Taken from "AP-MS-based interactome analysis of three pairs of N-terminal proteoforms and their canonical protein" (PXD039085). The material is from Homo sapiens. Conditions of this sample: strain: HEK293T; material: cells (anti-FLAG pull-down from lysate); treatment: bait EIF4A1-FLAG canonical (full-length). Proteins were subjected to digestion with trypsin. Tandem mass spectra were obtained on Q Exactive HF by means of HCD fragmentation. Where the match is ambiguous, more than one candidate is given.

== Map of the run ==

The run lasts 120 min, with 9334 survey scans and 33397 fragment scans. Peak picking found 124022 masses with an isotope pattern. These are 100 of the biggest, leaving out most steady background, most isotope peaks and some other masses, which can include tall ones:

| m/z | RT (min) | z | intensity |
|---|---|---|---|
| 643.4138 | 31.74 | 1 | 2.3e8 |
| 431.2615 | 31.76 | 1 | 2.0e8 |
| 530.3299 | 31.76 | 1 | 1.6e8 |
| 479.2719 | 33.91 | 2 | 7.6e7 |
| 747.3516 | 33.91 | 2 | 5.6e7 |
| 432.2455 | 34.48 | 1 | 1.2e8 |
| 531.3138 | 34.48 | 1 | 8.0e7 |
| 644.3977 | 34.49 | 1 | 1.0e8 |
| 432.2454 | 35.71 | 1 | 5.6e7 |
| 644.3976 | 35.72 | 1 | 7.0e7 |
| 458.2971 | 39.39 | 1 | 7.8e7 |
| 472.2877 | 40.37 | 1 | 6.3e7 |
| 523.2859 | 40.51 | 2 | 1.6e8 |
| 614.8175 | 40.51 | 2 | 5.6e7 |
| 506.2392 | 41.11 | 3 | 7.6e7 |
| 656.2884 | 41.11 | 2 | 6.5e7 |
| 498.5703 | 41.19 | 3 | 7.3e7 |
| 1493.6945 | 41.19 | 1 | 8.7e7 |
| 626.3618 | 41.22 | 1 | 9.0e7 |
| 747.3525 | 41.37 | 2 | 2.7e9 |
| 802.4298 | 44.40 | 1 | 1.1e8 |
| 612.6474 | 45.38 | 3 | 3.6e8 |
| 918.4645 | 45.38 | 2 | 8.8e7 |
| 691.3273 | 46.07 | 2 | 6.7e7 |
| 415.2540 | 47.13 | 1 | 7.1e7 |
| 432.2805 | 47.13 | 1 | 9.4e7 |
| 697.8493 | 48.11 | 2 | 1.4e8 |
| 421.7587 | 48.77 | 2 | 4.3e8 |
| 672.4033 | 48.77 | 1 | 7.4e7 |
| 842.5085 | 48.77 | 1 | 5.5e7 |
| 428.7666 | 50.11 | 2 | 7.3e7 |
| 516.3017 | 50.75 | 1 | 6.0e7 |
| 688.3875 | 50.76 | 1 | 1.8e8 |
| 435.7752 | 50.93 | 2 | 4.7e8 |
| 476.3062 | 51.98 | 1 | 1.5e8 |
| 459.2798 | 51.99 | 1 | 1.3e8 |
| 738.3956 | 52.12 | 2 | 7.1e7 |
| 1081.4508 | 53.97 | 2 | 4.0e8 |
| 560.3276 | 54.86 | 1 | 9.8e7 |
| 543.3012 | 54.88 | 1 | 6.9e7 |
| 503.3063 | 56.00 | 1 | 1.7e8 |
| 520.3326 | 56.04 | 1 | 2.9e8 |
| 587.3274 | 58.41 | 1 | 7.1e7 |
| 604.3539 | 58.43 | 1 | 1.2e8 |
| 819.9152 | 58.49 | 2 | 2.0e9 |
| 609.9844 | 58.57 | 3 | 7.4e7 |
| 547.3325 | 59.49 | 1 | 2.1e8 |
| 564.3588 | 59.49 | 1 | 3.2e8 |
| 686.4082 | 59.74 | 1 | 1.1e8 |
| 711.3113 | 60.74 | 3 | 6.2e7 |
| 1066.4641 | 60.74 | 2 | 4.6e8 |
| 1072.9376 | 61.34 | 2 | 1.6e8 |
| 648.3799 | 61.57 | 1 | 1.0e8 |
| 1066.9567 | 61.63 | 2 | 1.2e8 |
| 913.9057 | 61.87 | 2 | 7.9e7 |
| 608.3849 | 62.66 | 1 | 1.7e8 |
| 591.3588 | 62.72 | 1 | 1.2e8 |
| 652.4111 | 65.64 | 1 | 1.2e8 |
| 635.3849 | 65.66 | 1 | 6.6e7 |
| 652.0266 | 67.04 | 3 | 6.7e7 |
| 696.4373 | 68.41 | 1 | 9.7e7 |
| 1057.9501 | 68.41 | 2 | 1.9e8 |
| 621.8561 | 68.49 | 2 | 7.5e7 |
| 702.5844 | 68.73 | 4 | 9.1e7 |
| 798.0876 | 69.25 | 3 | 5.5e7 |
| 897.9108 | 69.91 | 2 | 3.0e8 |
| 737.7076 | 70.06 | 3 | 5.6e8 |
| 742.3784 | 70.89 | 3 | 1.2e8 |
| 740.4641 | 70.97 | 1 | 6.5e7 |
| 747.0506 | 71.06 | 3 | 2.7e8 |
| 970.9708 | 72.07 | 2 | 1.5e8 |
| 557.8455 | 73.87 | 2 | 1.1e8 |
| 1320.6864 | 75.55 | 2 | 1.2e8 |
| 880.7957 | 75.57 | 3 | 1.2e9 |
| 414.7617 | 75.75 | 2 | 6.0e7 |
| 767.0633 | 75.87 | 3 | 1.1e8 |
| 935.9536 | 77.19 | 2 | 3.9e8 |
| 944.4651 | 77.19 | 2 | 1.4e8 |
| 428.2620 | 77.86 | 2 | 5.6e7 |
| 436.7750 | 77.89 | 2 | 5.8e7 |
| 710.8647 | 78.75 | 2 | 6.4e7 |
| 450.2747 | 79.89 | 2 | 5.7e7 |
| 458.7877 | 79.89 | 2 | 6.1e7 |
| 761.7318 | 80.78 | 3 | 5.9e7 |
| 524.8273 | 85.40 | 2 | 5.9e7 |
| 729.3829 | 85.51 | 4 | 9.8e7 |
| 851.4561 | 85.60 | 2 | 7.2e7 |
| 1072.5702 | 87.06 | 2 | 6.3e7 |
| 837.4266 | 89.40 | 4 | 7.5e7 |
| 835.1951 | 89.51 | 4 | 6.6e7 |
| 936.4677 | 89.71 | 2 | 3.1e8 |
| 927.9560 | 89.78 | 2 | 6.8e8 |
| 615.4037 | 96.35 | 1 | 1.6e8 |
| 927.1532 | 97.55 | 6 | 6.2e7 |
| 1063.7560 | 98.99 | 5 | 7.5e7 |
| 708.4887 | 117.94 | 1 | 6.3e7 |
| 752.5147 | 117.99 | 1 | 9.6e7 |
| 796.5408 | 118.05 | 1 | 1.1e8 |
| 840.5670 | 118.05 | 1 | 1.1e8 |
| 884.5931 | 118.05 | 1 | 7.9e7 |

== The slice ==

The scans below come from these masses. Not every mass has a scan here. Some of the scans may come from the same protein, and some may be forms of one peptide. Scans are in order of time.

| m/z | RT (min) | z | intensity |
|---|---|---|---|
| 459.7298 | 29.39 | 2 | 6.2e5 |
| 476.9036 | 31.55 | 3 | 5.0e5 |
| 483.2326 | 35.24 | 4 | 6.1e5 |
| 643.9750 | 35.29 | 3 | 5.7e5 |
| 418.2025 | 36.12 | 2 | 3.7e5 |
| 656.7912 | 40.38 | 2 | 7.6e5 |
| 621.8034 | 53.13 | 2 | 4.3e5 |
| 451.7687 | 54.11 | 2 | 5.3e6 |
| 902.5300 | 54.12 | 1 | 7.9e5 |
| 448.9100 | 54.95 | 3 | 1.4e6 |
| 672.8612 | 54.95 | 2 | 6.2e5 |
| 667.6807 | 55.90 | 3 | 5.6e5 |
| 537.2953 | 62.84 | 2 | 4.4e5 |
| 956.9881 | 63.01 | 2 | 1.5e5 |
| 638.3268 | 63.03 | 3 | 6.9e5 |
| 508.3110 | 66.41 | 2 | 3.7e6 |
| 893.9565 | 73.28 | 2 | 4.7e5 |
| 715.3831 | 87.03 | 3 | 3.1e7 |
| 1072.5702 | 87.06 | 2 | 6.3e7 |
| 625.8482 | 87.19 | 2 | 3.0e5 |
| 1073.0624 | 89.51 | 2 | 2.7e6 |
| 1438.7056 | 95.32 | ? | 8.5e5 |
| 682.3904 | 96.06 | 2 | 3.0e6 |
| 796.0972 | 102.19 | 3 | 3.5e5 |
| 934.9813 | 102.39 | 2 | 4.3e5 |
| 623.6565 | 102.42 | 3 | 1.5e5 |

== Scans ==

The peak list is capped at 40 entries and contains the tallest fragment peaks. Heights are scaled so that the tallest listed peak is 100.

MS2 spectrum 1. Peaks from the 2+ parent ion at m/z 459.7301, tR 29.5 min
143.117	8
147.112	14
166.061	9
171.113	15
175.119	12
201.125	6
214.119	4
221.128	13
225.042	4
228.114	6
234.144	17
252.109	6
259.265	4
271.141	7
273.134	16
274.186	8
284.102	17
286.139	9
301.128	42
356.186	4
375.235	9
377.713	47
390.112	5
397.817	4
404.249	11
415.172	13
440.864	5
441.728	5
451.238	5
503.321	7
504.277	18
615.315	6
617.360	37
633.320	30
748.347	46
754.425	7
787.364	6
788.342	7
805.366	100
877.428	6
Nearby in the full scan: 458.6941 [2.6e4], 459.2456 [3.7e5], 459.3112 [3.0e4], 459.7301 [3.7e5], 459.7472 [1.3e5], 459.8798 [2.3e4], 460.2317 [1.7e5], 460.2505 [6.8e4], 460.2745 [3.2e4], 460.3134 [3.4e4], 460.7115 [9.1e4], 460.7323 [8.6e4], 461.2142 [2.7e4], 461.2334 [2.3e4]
Assignment: LGDEETVR (prob. 99%)
Matched peaks: 143.117 is a2 | 171.113 is b2 | 175.119 is y1 | 201.125 is int. TV | 274.186 is y2 | 286.139 is b3 | 375.235 is y3 | 504.277 is y4 | 615.315 is y5-H2O | 633.320 is y5 | 748.347 is y6 | 787.364 is y7-H2O | 788.342 is y7-NH3 | 805.366 is y7

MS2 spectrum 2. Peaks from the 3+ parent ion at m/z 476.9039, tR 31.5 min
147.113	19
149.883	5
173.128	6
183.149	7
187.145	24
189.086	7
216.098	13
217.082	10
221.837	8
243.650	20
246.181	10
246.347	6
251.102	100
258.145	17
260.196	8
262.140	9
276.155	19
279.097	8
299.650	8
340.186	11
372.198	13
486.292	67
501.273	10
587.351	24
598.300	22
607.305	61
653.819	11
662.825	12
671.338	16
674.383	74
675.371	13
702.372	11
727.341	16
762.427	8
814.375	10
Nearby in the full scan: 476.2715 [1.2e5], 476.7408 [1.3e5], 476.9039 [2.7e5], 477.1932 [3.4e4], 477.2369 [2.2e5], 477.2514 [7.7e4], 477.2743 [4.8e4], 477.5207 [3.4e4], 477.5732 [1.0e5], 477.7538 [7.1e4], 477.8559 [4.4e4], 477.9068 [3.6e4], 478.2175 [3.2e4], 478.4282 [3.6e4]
Assignment: SQRPEESEPLEK (prob. 99%)
Matched peaks: 147.113 is y1 | 189.086 is int. ES-CO | 216.098 is b2 | 217.082 is int. ES | 243.650 is y4++ | 258.145 is y2-H2O | 276.155 is y2 | 299.650 is b5++ | 340.186 is int. EPL | 372.198 is b3 | 486.292 is y4 | 598.300 is b5 | 607.305 is y10++ | 662.825 is y11-NH3++ | 671.338 is y11++ | 702.372 is y6 | 727.341 is b6 | 814.375 is b7

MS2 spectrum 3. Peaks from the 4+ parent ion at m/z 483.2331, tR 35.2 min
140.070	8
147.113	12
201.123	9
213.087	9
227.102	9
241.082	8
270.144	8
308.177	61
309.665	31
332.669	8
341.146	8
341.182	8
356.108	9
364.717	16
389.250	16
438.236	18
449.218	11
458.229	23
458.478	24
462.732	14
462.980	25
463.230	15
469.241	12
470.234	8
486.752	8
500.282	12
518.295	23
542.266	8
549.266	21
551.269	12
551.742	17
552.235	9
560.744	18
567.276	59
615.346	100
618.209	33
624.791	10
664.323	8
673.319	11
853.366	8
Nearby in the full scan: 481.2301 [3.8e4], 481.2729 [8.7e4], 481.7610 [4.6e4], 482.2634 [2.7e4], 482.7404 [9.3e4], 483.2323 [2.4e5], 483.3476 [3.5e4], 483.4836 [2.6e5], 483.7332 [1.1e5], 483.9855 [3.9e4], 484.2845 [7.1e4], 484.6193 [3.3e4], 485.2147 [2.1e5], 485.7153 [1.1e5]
Assignment: ETKPEPM(ox)EEDLPENKK (prob. 99%)
Matched peaks: 147.113 is y1 | 213.087 is b2-H2O | 227.102 is int. PE | 308.177 is y5++ | 332.669 is b6-H2O++ | 341.146 is int. PEN | 341.182 is b3-H2O | 364.717 is y6++ | 389.250 is y3 | 438.236 is b4-H2O | 449.218 is y11+++ | 469.241 is int. PENK | 486.752 is y8++ | 500.282 is y4-H2O | 518.295 is y4 | 542.266 is y9-H2O++ | 551.269 is y9++ | 567.276 is y14+++ | 615.346 is y5 | 618.209 is int. PM(ox)EED | 624.791 is y10++ | 664.323 is b6-H2O | 673.319 is y11++

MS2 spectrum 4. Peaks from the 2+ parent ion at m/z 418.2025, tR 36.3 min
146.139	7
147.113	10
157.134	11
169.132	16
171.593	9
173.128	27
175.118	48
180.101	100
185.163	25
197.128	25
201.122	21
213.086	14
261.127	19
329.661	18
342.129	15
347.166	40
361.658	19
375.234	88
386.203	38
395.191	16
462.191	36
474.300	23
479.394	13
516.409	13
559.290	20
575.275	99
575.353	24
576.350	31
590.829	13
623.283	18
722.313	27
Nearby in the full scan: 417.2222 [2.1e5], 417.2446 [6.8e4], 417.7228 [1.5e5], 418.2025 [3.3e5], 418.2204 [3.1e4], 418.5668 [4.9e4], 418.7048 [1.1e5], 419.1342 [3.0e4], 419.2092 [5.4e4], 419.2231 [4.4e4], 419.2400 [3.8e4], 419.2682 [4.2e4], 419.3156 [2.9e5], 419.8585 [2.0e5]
Assignment: LM(ox)LDGDR (prob. 99%)
Matched peaks: 175.118 is y1 | 197.128 is b2-CH4SO | 261.127 is b2 | 329.661 is y6-CH4SO++ | 347.166 is y3 | 361.658 is y6++ | 386.203 is prec-CH4SO++ | 462.191 is y4 | 575.275 is y5 | 722.313 is y6

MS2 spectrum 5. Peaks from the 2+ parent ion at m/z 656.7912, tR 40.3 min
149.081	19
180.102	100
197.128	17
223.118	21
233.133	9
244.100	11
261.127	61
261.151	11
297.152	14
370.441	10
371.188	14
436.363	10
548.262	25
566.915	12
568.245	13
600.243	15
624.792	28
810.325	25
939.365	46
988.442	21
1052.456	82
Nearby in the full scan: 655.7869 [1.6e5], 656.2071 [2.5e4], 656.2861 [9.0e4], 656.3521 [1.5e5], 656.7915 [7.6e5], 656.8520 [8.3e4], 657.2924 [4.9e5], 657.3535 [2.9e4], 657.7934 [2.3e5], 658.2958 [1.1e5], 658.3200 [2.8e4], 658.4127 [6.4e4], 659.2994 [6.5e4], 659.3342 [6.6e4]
Assignment: LM(ox)IEM(ox)DGTENK (prob. 99%)
Matched peaks: 197.128 is b2-CH4SO | 233.133 is a2 | 261.127 is b2 | 261.151 is y2 | 548.262 is y5 | 568.245 is y10-CH4SO++ | 600.243 is y10++ | 810.325 is y7 | 939.365 is y8 | 1052.456 is y9

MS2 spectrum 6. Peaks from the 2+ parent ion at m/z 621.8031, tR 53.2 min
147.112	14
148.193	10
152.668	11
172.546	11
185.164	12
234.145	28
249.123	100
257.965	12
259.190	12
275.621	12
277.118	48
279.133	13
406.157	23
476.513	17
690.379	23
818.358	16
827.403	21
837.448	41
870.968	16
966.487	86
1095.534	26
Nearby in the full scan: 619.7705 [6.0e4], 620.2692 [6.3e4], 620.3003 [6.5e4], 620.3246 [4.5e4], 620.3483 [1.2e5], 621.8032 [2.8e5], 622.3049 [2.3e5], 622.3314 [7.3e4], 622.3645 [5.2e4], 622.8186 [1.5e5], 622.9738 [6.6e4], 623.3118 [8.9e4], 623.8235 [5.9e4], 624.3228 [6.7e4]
Assignment: FEEFQNTLSK (prob. 99%)
Matched peaks: 147.112 is y1 | 234.145 is y2 | 249.123 is a2 | 277.118 is b2 | 406.157 is b3 | 690.379 is y6 | 837.448 is y7 | 966.487 is y8 | 1095.534 is y9

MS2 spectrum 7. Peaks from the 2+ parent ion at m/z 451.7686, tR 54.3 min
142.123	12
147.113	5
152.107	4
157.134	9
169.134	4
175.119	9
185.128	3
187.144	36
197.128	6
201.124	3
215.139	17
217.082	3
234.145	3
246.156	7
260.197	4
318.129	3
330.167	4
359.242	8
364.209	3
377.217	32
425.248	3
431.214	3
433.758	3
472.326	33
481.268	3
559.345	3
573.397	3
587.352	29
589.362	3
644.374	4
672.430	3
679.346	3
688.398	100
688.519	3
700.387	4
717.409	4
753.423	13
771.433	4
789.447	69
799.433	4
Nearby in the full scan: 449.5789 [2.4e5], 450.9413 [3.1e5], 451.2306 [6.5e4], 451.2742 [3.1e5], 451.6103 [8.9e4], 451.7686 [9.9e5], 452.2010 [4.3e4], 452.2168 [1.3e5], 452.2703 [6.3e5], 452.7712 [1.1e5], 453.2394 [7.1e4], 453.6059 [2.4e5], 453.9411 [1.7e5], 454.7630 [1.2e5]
Assignment: ITTDLLAR (prob. 99%)
Matched peaks: 157.134 is int. LA-CO | 175.119 is y1 | 185.128 is int. LA | 187.144 is a2 | 197.128 is b2-H2O | 215.139 is b2 | 217.082 is int. TD | 246.156 is y2 | 318.129 is int. TTD | 330.167 is int. TDL | 359.242 is y3 | 431.214 is b4 | 472.326 is y4 | 587.352 is y5 | 688.398 is y6 | 771.433 is y7-H2O | 789.447 is y7

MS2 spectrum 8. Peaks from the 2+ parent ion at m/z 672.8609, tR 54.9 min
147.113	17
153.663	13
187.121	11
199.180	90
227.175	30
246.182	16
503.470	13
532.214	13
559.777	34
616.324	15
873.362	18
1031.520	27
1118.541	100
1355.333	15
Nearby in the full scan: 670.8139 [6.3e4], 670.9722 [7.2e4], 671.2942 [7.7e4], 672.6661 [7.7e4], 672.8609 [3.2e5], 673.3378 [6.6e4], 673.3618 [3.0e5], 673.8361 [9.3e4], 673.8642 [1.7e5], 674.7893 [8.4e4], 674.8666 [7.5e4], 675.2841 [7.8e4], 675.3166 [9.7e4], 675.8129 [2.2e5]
Assignment: LISSDGHEFIVK (prob. 90%)
Matched peaks: 147.113 is y1 | 199.180 is a2 | 227.175 is b2 | 246.182 is y2 | 559.777 is y10++ | 616.324 is y11++ | 1031.520 is y9 | 1118.541 is y10

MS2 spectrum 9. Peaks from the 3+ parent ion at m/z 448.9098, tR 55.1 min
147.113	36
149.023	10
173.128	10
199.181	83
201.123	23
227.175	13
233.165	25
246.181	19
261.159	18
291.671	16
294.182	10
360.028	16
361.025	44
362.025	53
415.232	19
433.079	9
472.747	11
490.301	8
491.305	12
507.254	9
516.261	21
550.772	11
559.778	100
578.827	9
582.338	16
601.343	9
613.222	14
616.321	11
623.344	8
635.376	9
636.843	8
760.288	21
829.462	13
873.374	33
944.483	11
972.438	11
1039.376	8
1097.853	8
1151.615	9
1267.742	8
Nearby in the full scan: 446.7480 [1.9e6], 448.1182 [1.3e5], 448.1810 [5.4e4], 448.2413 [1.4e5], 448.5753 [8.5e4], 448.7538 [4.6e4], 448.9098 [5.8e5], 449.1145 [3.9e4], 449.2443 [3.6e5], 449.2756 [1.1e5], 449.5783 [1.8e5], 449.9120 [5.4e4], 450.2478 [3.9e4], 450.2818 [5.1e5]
The same neutral mass as scan 8, in a different charge state and at about the same time. The peaks in common include that scan's b2, y1, y2, y10++ and y11++.
Assignment: LISSDGHEFIVK (prob. 99%)
Matched peaks: 147.113 is y1 | 173.128 is int. IS-CO | 199.181 is a2 | 201.123 is int. IS | 227.175 is b2 | 233.165 is int. FI-CO | 246.181 is y2 | 261.159 is int. FI | 415.232 is y7++ | 472.747 is y8++ | 507.254 is y9-H2O++ | 516.261 is b5 | 550.772 is y10-H2O++ | 559.778 is y10++ | 616.321 is y11++ | 635.376 is y5 | 829.462 is y7 | 944.483 is y8

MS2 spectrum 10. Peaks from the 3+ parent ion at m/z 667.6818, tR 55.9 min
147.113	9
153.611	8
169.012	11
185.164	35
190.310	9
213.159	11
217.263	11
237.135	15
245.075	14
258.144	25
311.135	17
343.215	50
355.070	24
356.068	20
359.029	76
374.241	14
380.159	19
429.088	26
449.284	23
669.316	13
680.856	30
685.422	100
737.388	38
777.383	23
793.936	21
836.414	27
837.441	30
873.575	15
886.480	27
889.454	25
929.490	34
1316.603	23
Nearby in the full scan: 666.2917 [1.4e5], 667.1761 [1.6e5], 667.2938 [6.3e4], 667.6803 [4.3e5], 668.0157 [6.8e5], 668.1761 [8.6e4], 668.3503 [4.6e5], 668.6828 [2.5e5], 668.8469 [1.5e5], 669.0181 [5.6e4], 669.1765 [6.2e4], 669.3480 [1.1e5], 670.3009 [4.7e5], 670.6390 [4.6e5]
Assignment: VLVHPPQDGEDEPTLVQK (prob. 90%)
Matched peaks: 147.113 is y1 | 185.164 is a2 | 213.159 is b2 | 237.135 is int. VH | 245.075 is int. ED | 258.144 is y2-NH3 | 343.215 is y6++ | 374.241 is y3 | 449.284 is b4 | 685.422 is y6 | 836.414 is y15-H2O++ | 886.480 is b8 | 929.490 is y8 | 1316.603 is b12

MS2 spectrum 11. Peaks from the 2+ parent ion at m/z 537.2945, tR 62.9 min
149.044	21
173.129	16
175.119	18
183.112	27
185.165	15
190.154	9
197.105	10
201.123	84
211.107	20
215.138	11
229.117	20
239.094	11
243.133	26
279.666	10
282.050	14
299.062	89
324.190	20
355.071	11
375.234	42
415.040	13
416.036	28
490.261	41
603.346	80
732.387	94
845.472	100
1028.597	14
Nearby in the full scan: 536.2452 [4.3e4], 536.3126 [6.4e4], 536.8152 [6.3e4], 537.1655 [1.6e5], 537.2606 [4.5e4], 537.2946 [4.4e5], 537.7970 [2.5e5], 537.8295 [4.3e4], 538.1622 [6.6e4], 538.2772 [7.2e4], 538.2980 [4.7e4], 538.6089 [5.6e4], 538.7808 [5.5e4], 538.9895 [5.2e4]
Assignment: EVLELDSIR (prob. 99%)
Matched peaks: 175.119 is y1 | 201.123 is a2 | 211.107 is b2-H2O | 215.138 is int. LE-CO | 229.117 is b2 | 243.133 is int. LE | 324.190 is b3-H2O | 375.234 is y3 | 490.261 is y4 | 603.346 is y5 | 732.387 is y6 | 845.472 is y7

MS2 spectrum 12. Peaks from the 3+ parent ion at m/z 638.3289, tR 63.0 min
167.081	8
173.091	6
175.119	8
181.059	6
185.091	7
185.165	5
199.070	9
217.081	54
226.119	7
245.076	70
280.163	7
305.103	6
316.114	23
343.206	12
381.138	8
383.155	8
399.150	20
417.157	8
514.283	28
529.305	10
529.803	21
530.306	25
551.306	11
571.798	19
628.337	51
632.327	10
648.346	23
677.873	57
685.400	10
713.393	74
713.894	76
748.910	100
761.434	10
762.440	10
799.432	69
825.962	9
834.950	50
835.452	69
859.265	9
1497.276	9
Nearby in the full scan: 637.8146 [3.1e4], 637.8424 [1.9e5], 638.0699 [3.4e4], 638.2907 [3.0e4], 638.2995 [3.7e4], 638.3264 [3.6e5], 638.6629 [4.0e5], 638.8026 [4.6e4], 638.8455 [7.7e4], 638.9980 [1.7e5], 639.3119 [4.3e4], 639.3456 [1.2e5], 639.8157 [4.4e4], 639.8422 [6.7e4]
Assignment: DEATAAVIDLNDRPIGSR (prob. 99%)
Matched peaks: 173.091 is int. AT | 175.119 is y1 | 217.081 is a2 | 245.076 is b2 | 316.114 is b3 | 343.206 is y6++ | 399.150 is b4-H2O | 417.157 is b4 | 514.283 is y9++ | 529.305 is y5 | 571.798 is y10++ | 628.337 is y11++ | 632.327 is prec-H2O+++ | 677.873 is y12++ | 685.400 is y6 | 713.393 is y13++ | 713.894 is y13++ isotope | 748.910 is y14++ | 799.432 is y15++ | 825.962 is y16-H2O++ | 834.950 is y16++ | 835.452 is y16++ isotope

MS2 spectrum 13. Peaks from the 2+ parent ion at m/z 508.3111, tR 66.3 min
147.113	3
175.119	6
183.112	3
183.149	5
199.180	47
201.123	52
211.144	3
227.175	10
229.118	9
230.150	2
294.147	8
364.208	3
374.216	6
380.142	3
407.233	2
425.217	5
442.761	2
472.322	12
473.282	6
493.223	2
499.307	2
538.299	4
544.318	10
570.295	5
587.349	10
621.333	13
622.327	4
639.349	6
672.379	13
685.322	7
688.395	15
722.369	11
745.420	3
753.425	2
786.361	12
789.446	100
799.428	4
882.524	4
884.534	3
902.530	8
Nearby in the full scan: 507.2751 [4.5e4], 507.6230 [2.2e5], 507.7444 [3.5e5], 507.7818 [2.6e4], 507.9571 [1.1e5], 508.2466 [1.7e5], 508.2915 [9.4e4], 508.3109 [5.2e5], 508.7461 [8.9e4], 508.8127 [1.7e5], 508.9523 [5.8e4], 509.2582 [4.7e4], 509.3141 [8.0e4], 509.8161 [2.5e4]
Relative to scan 7, this peptide measures about 113.09 Da heavier. The peaks in common include that scan's y1, y4, y5, y6 and y7.
Assignment: LITTDLLAR (prob. 99%)
Matched peaks: 175.119 is y1 | 199.180 is a2 | 201.123 is int. DL-CO | 227.175 is b2 | 229.118 is int. DL | 442.761 is y8-H2O++ | 472.322 is y4 | 499.307 is prec-H2O++ | 587.349 is y5 | 688.395 is y6 | 789.446 is y7 | 902.530 is y8

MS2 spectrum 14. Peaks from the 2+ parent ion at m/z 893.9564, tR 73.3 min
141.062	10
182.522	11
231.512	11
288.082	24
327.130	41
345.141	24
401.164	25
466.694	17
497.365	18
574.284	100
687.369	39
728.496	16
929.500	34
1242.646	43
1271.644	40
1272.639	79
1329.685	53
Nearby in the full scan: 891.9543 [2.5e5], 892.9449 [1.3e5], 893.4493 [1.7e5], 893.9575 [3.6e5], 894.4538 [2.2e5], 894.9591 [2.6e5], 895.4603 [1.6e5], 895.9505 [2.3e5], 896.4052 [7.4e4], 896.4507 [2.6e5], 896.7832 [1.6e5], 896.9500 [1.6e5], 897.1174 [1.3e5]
Assignment: ESQISAEIELLPTNDK (prob. 90%)
Matched peaks: 327.130 is b3-H2O | 345.141 is b3 | 574.284 is y5 | 687.369 is y6 | 929.500 is y8 | 1242.646 is y11 | 1329.685 is y12

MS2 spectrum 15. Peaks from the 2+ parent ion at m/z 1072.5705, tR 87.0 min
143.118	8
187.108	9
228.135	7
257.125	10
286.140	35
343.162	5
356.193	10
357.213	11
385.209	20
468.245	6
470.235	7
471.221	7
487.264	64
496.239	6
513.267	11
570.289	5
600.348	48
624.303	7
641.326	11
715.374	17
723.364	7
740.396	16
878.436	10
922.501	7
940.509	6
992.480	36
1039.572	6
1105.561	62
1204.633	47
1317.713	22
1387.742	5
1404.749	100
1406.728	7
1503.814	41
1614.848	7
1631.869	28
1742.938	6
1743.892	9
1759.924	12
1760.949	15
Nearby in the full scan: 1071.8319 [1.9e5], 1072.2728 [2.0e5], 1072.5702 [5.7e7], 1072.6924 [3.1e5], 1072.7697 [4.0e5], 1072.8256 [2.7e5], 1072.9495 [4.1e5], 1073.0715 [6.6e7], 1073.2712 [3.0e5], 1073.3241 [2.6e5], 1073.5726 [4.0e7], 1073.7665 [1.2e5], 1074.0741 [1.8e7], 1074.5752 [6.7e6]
Assignment: GIDVQQVSLVINYDLPTNR (prob. 99%)
Matched peaks: 143.118 is a2 | 187.108 is int. VS | 228.135 is int. VQ | 257.125 is int. QQ | 286.140 is b3 | 343.162 is int. DVQ | 356.193 is int. VQQ | 357.213 is a4 | 385.209 is b4 | 470.235 is y4-NH3 | 471.221 is int. DVQQ | 487.264 is y4 | 496.239 is b5-NH3 | 513.267 is b5 | 600.348 is y5 | 624.303 is b6-NH3 | 641.326 is b6 | 715.374 is y6 | 723.364 is b7-NH3 | 740.396 is b7 | 878.436 is y7 | 922.501 is b9-H2O | 940.509 is b9 | 992.480 is y8 | 1039.572 is b10 | 1105.561 is y9 | 1204.633 is y10 | 1317.713 is y11 | 1404.749 is y12 | 1503.814 is y13 | 1614.848 is y14-NH3 | 1631.869 is y14 | 1759.924 is y15

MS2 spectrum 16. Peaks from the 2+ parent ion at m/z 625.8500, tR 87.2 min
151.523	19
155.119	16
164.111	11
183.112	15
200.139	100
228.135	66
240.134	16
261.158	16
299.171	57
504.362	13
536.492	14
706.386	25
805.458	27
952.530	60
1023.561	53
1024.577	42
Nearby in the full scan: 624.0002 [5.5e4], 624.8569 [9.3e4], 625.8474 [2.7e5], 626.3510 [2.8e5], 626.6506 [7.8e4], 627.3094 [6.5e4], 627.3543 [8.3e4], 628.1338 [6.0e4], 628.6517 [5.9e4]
Assignment: NLAFVANLFNK (prob. 99%)
Matched peaks: 200.139 is a2 | 228.135 is b2 | 261.158 is y2 | 299.171 is b3 | 706.386 is y6 | 805.458 is y7 | 952.530 is y8 | 1023.561 is y9

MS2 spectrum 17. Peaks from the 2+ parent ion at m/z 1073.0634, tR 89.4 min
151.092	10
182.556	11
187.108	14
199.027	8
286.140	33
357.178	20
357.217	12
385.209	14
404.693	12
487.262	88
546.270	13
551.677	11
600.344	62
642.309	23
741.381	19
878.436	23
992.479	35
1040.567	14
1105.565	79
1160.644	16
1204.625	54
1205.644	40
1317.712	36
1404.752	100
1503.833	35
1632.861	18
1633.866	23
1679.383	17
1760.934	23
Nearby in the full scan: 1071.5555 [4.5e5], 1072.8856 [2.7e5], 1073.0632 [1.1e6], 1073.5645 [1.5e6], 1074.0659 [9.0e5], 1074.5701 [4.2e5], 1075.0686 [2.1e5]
Compared with scan 15, the neutral mass is about 0.99 Da heavier. Shared peaks include that scan's y5, y7, y8, y9, y10, y11, y12 and y13. Shifted by that mass: that scan's b6 to 642.309, b7 to 741.381, b10 to 1040.567, y14 to 1632.861, y15 to 1760.934.
Assignment: GIDVQQ(deam)VSLVINYDLPTNR (prob. 95%); GIDVQ(deam)QVSLVINYDLPTNR (prob. 5%)
The site of the modification is ambiguous.
Matched peaks under the best match: 187.108 is int. VS | 286.140 is b3 | 357.178 is int. VQQ(deam) | 385.209 is b4 | 487.262 is y4 | 600.344 is y5 | 642.309 is b6 | 741.381 is b7 | 878.436 is y7 | 992.479 is y8 | 1040.567 is b10 | 1105.565 is y9 | 1204.625 is y10 | 1317.712 is y11 | 1404.752 is y12 | 1503.833 is y13 | 1632.861 is y14 | 1633.866 is y14 isotope | 1760.934 is y15

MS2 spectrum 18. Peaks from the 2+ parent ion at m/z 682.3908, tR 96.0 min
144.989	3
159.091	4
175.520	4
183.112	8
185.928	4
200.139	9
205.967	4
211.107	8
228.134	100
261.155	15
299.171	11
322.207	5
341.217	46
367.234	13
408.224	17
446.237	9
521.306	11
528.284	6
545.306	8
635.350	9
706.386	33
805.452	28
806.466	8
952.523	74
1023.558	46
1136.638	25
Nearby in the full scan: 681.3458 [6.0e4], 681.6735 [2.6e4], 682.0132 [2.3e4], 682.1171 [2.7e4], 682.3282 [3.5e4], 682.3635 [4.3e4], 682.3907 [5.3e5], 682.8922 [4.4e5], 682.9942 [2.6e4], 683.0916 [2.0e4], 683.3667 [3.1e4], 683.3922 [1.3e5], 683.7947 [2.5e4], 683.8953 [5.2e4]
Compared with scan 16, this peptide measures about 113.08 Da heavier. Recurring here: scan 16's y2, y6, y7, y8 and y9. Shifted by that mass: scan 16's b2 to 341.217 (b3 here).
Assignment: LNLAFVANLFNK (prob. 99%)
Matched peaks: 200.139 is a2 | 211.107 is b2-NH3 | 228.134 is b2 | 261.155 is y2 | 299.171 is int. NLA | 341.217 is b3 | 408.224 is y3 | 446.237 is int. NLAF | 521.306 is y4 | 635.350 is y5 | 706.386 is y6 | 805.452 is y7 | 952.523 is y8 | 1023.558 is y9 | 1136.638 is y10

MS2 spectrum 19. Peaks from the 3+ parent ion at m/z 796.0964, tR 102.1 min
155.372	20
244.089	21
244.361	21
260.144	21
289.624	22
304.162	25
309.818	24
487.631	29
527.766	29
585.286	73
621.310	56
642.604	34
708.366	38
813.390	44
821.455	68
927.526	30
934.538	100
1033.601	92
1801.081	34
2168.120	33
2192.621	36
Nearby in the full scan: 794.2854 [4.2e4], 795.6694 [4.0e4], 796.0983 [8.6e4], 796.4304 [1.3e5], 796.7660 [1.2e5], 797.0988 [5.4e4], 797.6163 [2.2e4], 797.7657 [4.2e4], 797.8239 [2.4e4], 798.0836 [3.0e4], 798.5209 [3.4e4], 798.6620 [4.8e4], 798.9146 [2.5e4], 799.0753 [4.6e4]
Assignment: VNHLYADLQDALVILQLYER (prob. 90%)
Matched peaks: 304.162 is y2 | 527.766 is b9++ | 585.286 is b10++ | 708.366 is y5 | 813.390 is b7 | 821.455 is y6 | 934.538 is y7 | 1033.601 is y8

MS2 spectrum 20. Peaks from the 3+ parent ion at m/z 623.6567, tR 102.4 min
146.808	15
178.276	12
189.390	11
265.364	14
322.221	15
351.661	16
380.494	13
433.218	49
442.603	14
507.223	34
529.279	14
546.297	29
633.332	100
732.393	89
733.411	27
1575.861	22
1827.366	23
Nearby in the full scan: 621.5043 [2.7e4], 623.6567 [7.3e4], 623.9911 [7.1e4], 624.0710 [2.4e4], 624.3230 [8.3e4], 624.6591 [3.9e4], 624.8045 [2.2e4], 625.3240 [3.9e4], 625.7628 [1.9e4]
Assignment: AGLEPFFDFIVSINGSR (prob. 90%)
Matched peaks: 433.218 is y4 | 507.223 is int. PFFD | 529.279 is y5-NH3 | 546.297 is y5 | 633.332 is y6 | 732.393 is y7

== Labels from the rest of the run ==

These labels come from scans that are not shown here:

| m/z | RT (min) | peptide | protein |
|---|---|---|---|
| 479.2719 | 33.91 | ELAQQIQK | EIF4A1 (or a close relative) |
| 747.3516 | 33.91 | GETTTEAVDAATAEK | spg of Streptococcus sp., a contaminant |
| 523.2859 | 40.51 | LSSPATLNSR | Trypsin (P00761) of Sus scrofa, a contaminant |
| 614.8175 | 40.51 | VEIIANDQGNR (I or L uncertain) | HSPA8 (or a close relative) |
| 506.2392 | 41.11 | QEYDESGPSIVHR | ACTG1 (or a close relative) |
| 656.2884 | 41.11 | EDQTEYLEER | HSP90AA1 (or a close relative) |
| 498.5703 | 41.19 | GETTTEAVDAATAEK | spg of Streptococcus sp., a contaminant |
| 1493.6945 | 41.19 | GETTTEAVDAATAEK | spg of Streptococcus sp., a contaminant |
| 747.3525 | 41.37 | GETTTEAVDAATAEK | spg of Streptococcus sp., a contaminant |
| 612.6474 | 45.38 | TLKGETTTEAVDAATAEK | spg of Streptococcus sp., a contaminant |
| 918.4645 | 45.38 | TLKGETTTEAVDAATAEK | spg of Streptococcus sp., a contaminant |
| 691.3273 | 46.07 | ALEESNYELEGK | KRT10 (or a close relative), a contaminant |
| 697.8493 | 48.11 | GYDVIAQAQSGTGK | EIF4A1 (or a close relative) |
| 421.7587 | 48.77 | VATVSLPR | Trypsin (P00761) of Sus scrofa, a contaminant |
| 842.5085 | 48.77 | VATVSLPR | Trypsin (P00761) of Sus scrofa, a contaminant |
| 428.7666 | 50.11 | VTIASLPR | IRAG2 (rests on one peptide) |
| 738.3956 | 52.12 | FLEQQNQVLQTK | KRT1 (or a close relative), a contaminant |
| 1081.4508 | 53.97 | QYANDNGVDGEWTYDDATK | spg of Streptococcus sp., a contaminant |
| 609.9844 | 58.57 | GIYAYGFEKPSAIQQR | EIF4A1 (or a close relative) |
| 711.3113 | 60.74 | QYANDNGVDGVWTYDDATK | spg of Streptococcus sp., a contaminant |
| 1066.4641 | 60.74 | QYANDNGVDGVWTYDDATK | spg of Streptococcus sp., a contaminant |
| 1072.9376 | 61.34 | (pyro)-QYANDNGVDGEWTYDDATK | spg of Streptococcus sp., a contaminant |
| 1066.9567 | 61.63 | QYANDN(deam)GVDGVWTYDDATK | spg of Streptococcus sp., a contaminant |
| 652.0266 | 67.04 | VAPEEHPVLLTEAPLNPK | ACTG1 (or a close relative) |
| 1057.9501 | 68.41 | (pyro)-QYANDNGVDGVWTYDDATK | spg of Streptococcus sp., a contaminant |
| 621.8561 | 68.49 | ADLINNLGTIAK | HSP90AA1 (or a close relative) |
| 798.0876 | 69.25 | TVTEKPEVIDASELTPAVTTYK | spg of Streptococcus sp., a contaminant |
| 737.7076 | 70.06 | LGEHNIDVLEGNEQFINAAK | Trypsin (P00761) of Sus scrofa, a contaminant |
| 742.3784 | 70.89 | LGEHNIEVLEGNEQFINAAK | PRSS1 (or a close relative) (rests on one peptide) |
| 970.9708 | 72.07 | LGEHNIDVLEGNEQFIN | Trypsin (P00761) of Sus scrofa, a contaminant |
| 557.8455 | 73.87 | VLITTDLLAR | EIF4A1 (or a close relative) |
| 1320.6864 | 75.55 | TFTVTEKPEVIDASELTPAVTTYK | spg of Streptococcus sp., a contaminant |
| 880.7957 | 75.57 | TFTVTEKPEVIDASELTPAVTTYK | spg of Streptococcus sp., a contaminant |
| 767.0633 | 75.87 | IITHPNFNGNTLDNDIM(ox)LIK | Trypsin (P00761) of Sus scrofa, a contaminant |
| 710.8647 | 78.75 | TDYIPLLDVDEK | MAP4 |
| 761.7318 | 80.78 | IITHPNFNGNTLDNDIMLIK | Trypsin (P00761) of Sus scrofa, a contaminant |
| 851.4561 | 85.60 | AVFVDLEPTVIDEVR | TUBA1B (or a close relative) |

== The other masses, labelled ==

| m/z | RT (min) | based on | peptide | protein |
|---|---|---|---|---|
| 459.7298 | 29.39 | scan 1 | LGDEETVR | PGAM1 (or a close relative) |
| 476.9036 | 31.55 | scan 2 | SQRPEESEPLEK | NT5DC1 |
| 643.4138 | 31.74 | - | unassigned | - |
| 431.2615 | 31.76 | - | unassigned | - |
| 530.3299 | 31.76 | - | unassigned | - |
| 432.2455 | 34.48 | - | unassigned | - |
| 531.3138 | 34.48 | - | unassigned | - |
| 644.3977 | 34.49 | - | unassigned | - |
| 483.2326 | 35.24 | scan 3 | ETKPEPM(ox)EEDLPENKK | STIP1 |
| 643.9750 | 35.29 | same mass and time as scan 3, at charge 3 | ETKPEPM(ox)EEDLPENKK | STIP1 |
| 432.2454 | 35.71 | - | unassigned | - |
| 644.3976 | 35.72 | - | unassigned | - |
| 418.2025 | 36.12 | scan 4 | LM(ox)LDGDR | PLS3 |
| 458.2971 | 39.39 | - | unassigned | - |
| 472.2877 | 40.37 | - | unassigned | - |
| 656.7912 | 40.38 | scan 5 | LM(ox)IEM(ox)DGTENK | ENO1 |
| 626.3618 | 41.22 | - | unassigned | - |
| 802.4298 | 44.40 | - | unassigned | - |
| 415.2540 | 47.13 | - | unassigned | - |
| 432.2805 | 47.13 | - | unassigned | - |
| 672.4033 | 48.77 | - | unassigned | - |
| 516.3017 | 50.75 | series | probably an ethoxylated polymer, one of a series 44.026 Da apart in neutral mass | - |
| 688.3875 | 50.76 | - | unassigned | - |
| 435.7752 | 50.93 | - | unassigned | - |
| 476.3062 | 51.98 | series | probably an ethoxylated polymer, one of a series 44.026 Da apart in neutral mass | - |
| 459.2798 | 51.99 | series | probably an ethoxylated polymer, one of a series 44.026 Da apart in neutral mass | - |
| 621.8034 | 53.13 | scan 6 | FEEFQNTLSK | TXLNA |
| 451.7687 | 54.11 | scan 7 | ITTDLLAR | EIF4A1 (or a close relative) |
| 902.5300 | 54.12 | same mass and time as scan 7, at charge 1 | ITTDLLAR | EIF4A1 (or a close relative) |
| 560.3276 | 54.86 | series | probably an ethoxylated polymer, one of a series 44.026 Da apart in neutral mass | - |
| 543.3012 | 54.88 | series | probably an ethoxylated polymer, one of a series 44.026 Da apart in neutral mass | - |
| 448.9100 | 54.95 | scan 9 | LISSDGHEFIVK | ELOC |
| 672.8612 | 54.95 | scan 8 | LISSDGHEFIVK | ELOC |
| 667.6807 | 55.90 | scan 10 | VLVHPPQDGEDEPTLVQK | CLPP |
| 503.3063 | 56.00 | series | probably an ethoxylated polymer, one of a series 44.026 Da apart in neutral mass | - |
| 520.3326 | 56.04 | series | probably an ethoxylated polymer, one of a series 44.026 Da apart in neutral mass | - |
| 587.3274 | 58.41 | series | probably an ethoxylated polymer, one of a series 44.026 Da apart in neutral mass | - |
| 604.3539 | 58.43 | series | probably an ethoxylated polymer, one of a series 44.026 Da apart in neutral mass | - |
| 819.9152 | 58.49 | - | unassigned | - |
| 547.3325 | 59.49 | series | probably an ethoxylated polymer, one of a series 44.026 Da apart in neutral mass | - |
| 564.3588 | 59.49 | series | probably an ethoxylated polymer, one of a series 44.026 Da apart in neutral mass | - |
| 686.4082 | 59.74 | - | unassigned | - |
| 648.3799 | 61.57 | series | probably an ethoxylated polymer, one of a series 44.026 Da apart in neutral mass | - |
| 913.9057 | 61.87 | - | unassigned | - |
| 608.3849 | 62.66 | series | probably an ethoxylated polymer, one of a series 44.026 Da apart in neutral mass | - |
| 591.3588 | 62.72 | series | probably an ethoxylated polymer, one of a series 44.026 Da apart in neutral mass | - |
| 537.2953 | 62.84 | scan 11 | EVLELDSIR | ARL2 |
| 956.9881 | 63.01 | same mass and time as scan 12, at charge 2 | DEATAAVIDLNDRPIGSR | RBM12 |
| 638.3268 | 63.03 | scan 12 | DEATAAVIDLNDRPIGSR | RBM12 |
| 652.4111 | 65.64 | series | probably an ethoxylated polymer, one of a series 44.026 Da apart in neutral mass | - |
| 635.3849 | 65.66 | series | probably an ethoxylated polymer, one of a series 44.026 Da apart in neutral mass | - |
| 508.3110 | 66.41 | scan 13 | LITTDLLAR | EIF4A1 (or a close relative) |
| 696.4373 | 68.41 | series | probably an ethoxylated polymer, one of a series 44.026 Da apart in neutral mass | - |
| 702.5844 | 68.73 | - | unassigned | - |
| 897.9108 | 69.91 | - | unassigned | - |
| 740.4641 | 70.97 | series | probably an ethoxylated polymer, one of a series 44.026 Da apart in neutral mass | - |
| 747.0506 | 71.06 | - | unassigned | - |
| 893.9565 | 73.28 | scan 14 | ESQISAEIELLPTNDK | AP2M1 |
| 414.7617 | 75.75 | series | probably an ethoxylated polymer, one of a series 44.026 Da apart in neutral mass | - |
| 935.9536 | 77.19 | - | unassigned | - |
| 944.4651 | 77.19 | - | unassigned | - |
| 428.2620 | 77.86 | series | probably an ethoxylated polymer, one of a series 44.026 Da apart in neutral mass | - |
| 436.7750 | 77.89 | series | probably an ethoxylated polymer, one of a series 44.026 Da apart in neutral mass | - |
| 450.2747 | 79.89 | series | probably an ethoxylated polymer, one of a series 44.026 Da apart in neutral mass | - |
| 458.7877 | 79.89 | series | probably an ethoxylated polymer, one of a series 44.026 Da apart in neutral mass | - |
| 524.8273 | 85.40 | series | probably an ethoxylated polymer, one of a series 44.026 Da apart in neutral mass | - |
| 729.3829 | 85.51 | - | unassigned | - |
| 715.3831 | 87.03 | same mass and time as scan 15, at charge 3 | GIDVQQVSLVINYDLPTNR | EIF4A1 (or a close relative) |
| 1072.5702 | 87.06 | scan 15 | GIDVQQVSLVINYDLPTNR | EIF4A1 (or a close relative) |
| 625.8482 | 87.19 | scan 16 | NLAFVANLFNK | PLS3 |
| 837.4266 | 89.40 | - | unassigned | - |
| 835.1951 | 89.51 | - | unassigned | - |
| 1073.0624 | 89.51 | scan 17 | GIDVQQ(deam)VSLVINYDLPTNR (site uncertain) | EIF4A1 (or a close relative) |
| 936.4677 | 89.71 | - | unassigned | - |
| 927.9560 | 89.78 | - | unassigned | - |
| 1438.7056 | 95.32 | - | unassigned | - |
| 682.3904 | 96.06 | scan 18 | LNLAFVANLFNK | PLS3 |
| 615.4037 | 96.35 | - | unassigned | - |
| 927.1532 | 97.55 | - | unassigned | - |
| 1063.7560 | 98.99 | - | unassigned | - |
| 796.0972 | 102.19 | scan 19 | VNHLYADLQDALVILQLYER | PLS3 |
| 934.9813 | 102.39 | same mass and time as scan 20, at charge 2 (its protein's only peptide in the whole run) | AGLEPFFDFIVSINGSR | GORASP2 (rests on one peptide) |
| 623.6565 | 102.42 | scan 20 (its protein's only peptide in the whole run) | AGLEPFFDFIVSINGSR | GORASP2 (rests on one peptide) |
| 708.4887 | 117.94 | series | probably an ethoxylated polymer, one of a series 44.026 Da apart in neutral mass | - |
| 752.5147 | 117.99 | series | probably an ethoxylated polymer, one of a series 44.026 Da apart in neutral mass | - |
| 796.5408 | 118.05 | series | probably an ethoxylated polymer, one of a series 44.026 Da apart in neutral mass | - |
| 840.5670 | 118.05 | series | probably an ethoxylated polymer, one of a series 44.026 Da apart in neutral mass | - |
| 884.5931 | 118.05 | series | probably an ethoxylated polymer, one of a series 44.026 Da apart in neutral mass | - |

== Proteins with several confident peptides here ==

- Scans 4, 16, 18 and 19: 4 peptides of Plastin-3 (PLS3, P13797). These scans cover residues 60-66, 365-376 and 416-435 of its 630 residues.
- Scans 7, 13, 15 and 17: 3 peptides of Eukaryotic initiation factor 4A-I (EIF4A1, P60842). These scans cover residues 326-353 of its 406 residues. Each could also come from a close relative.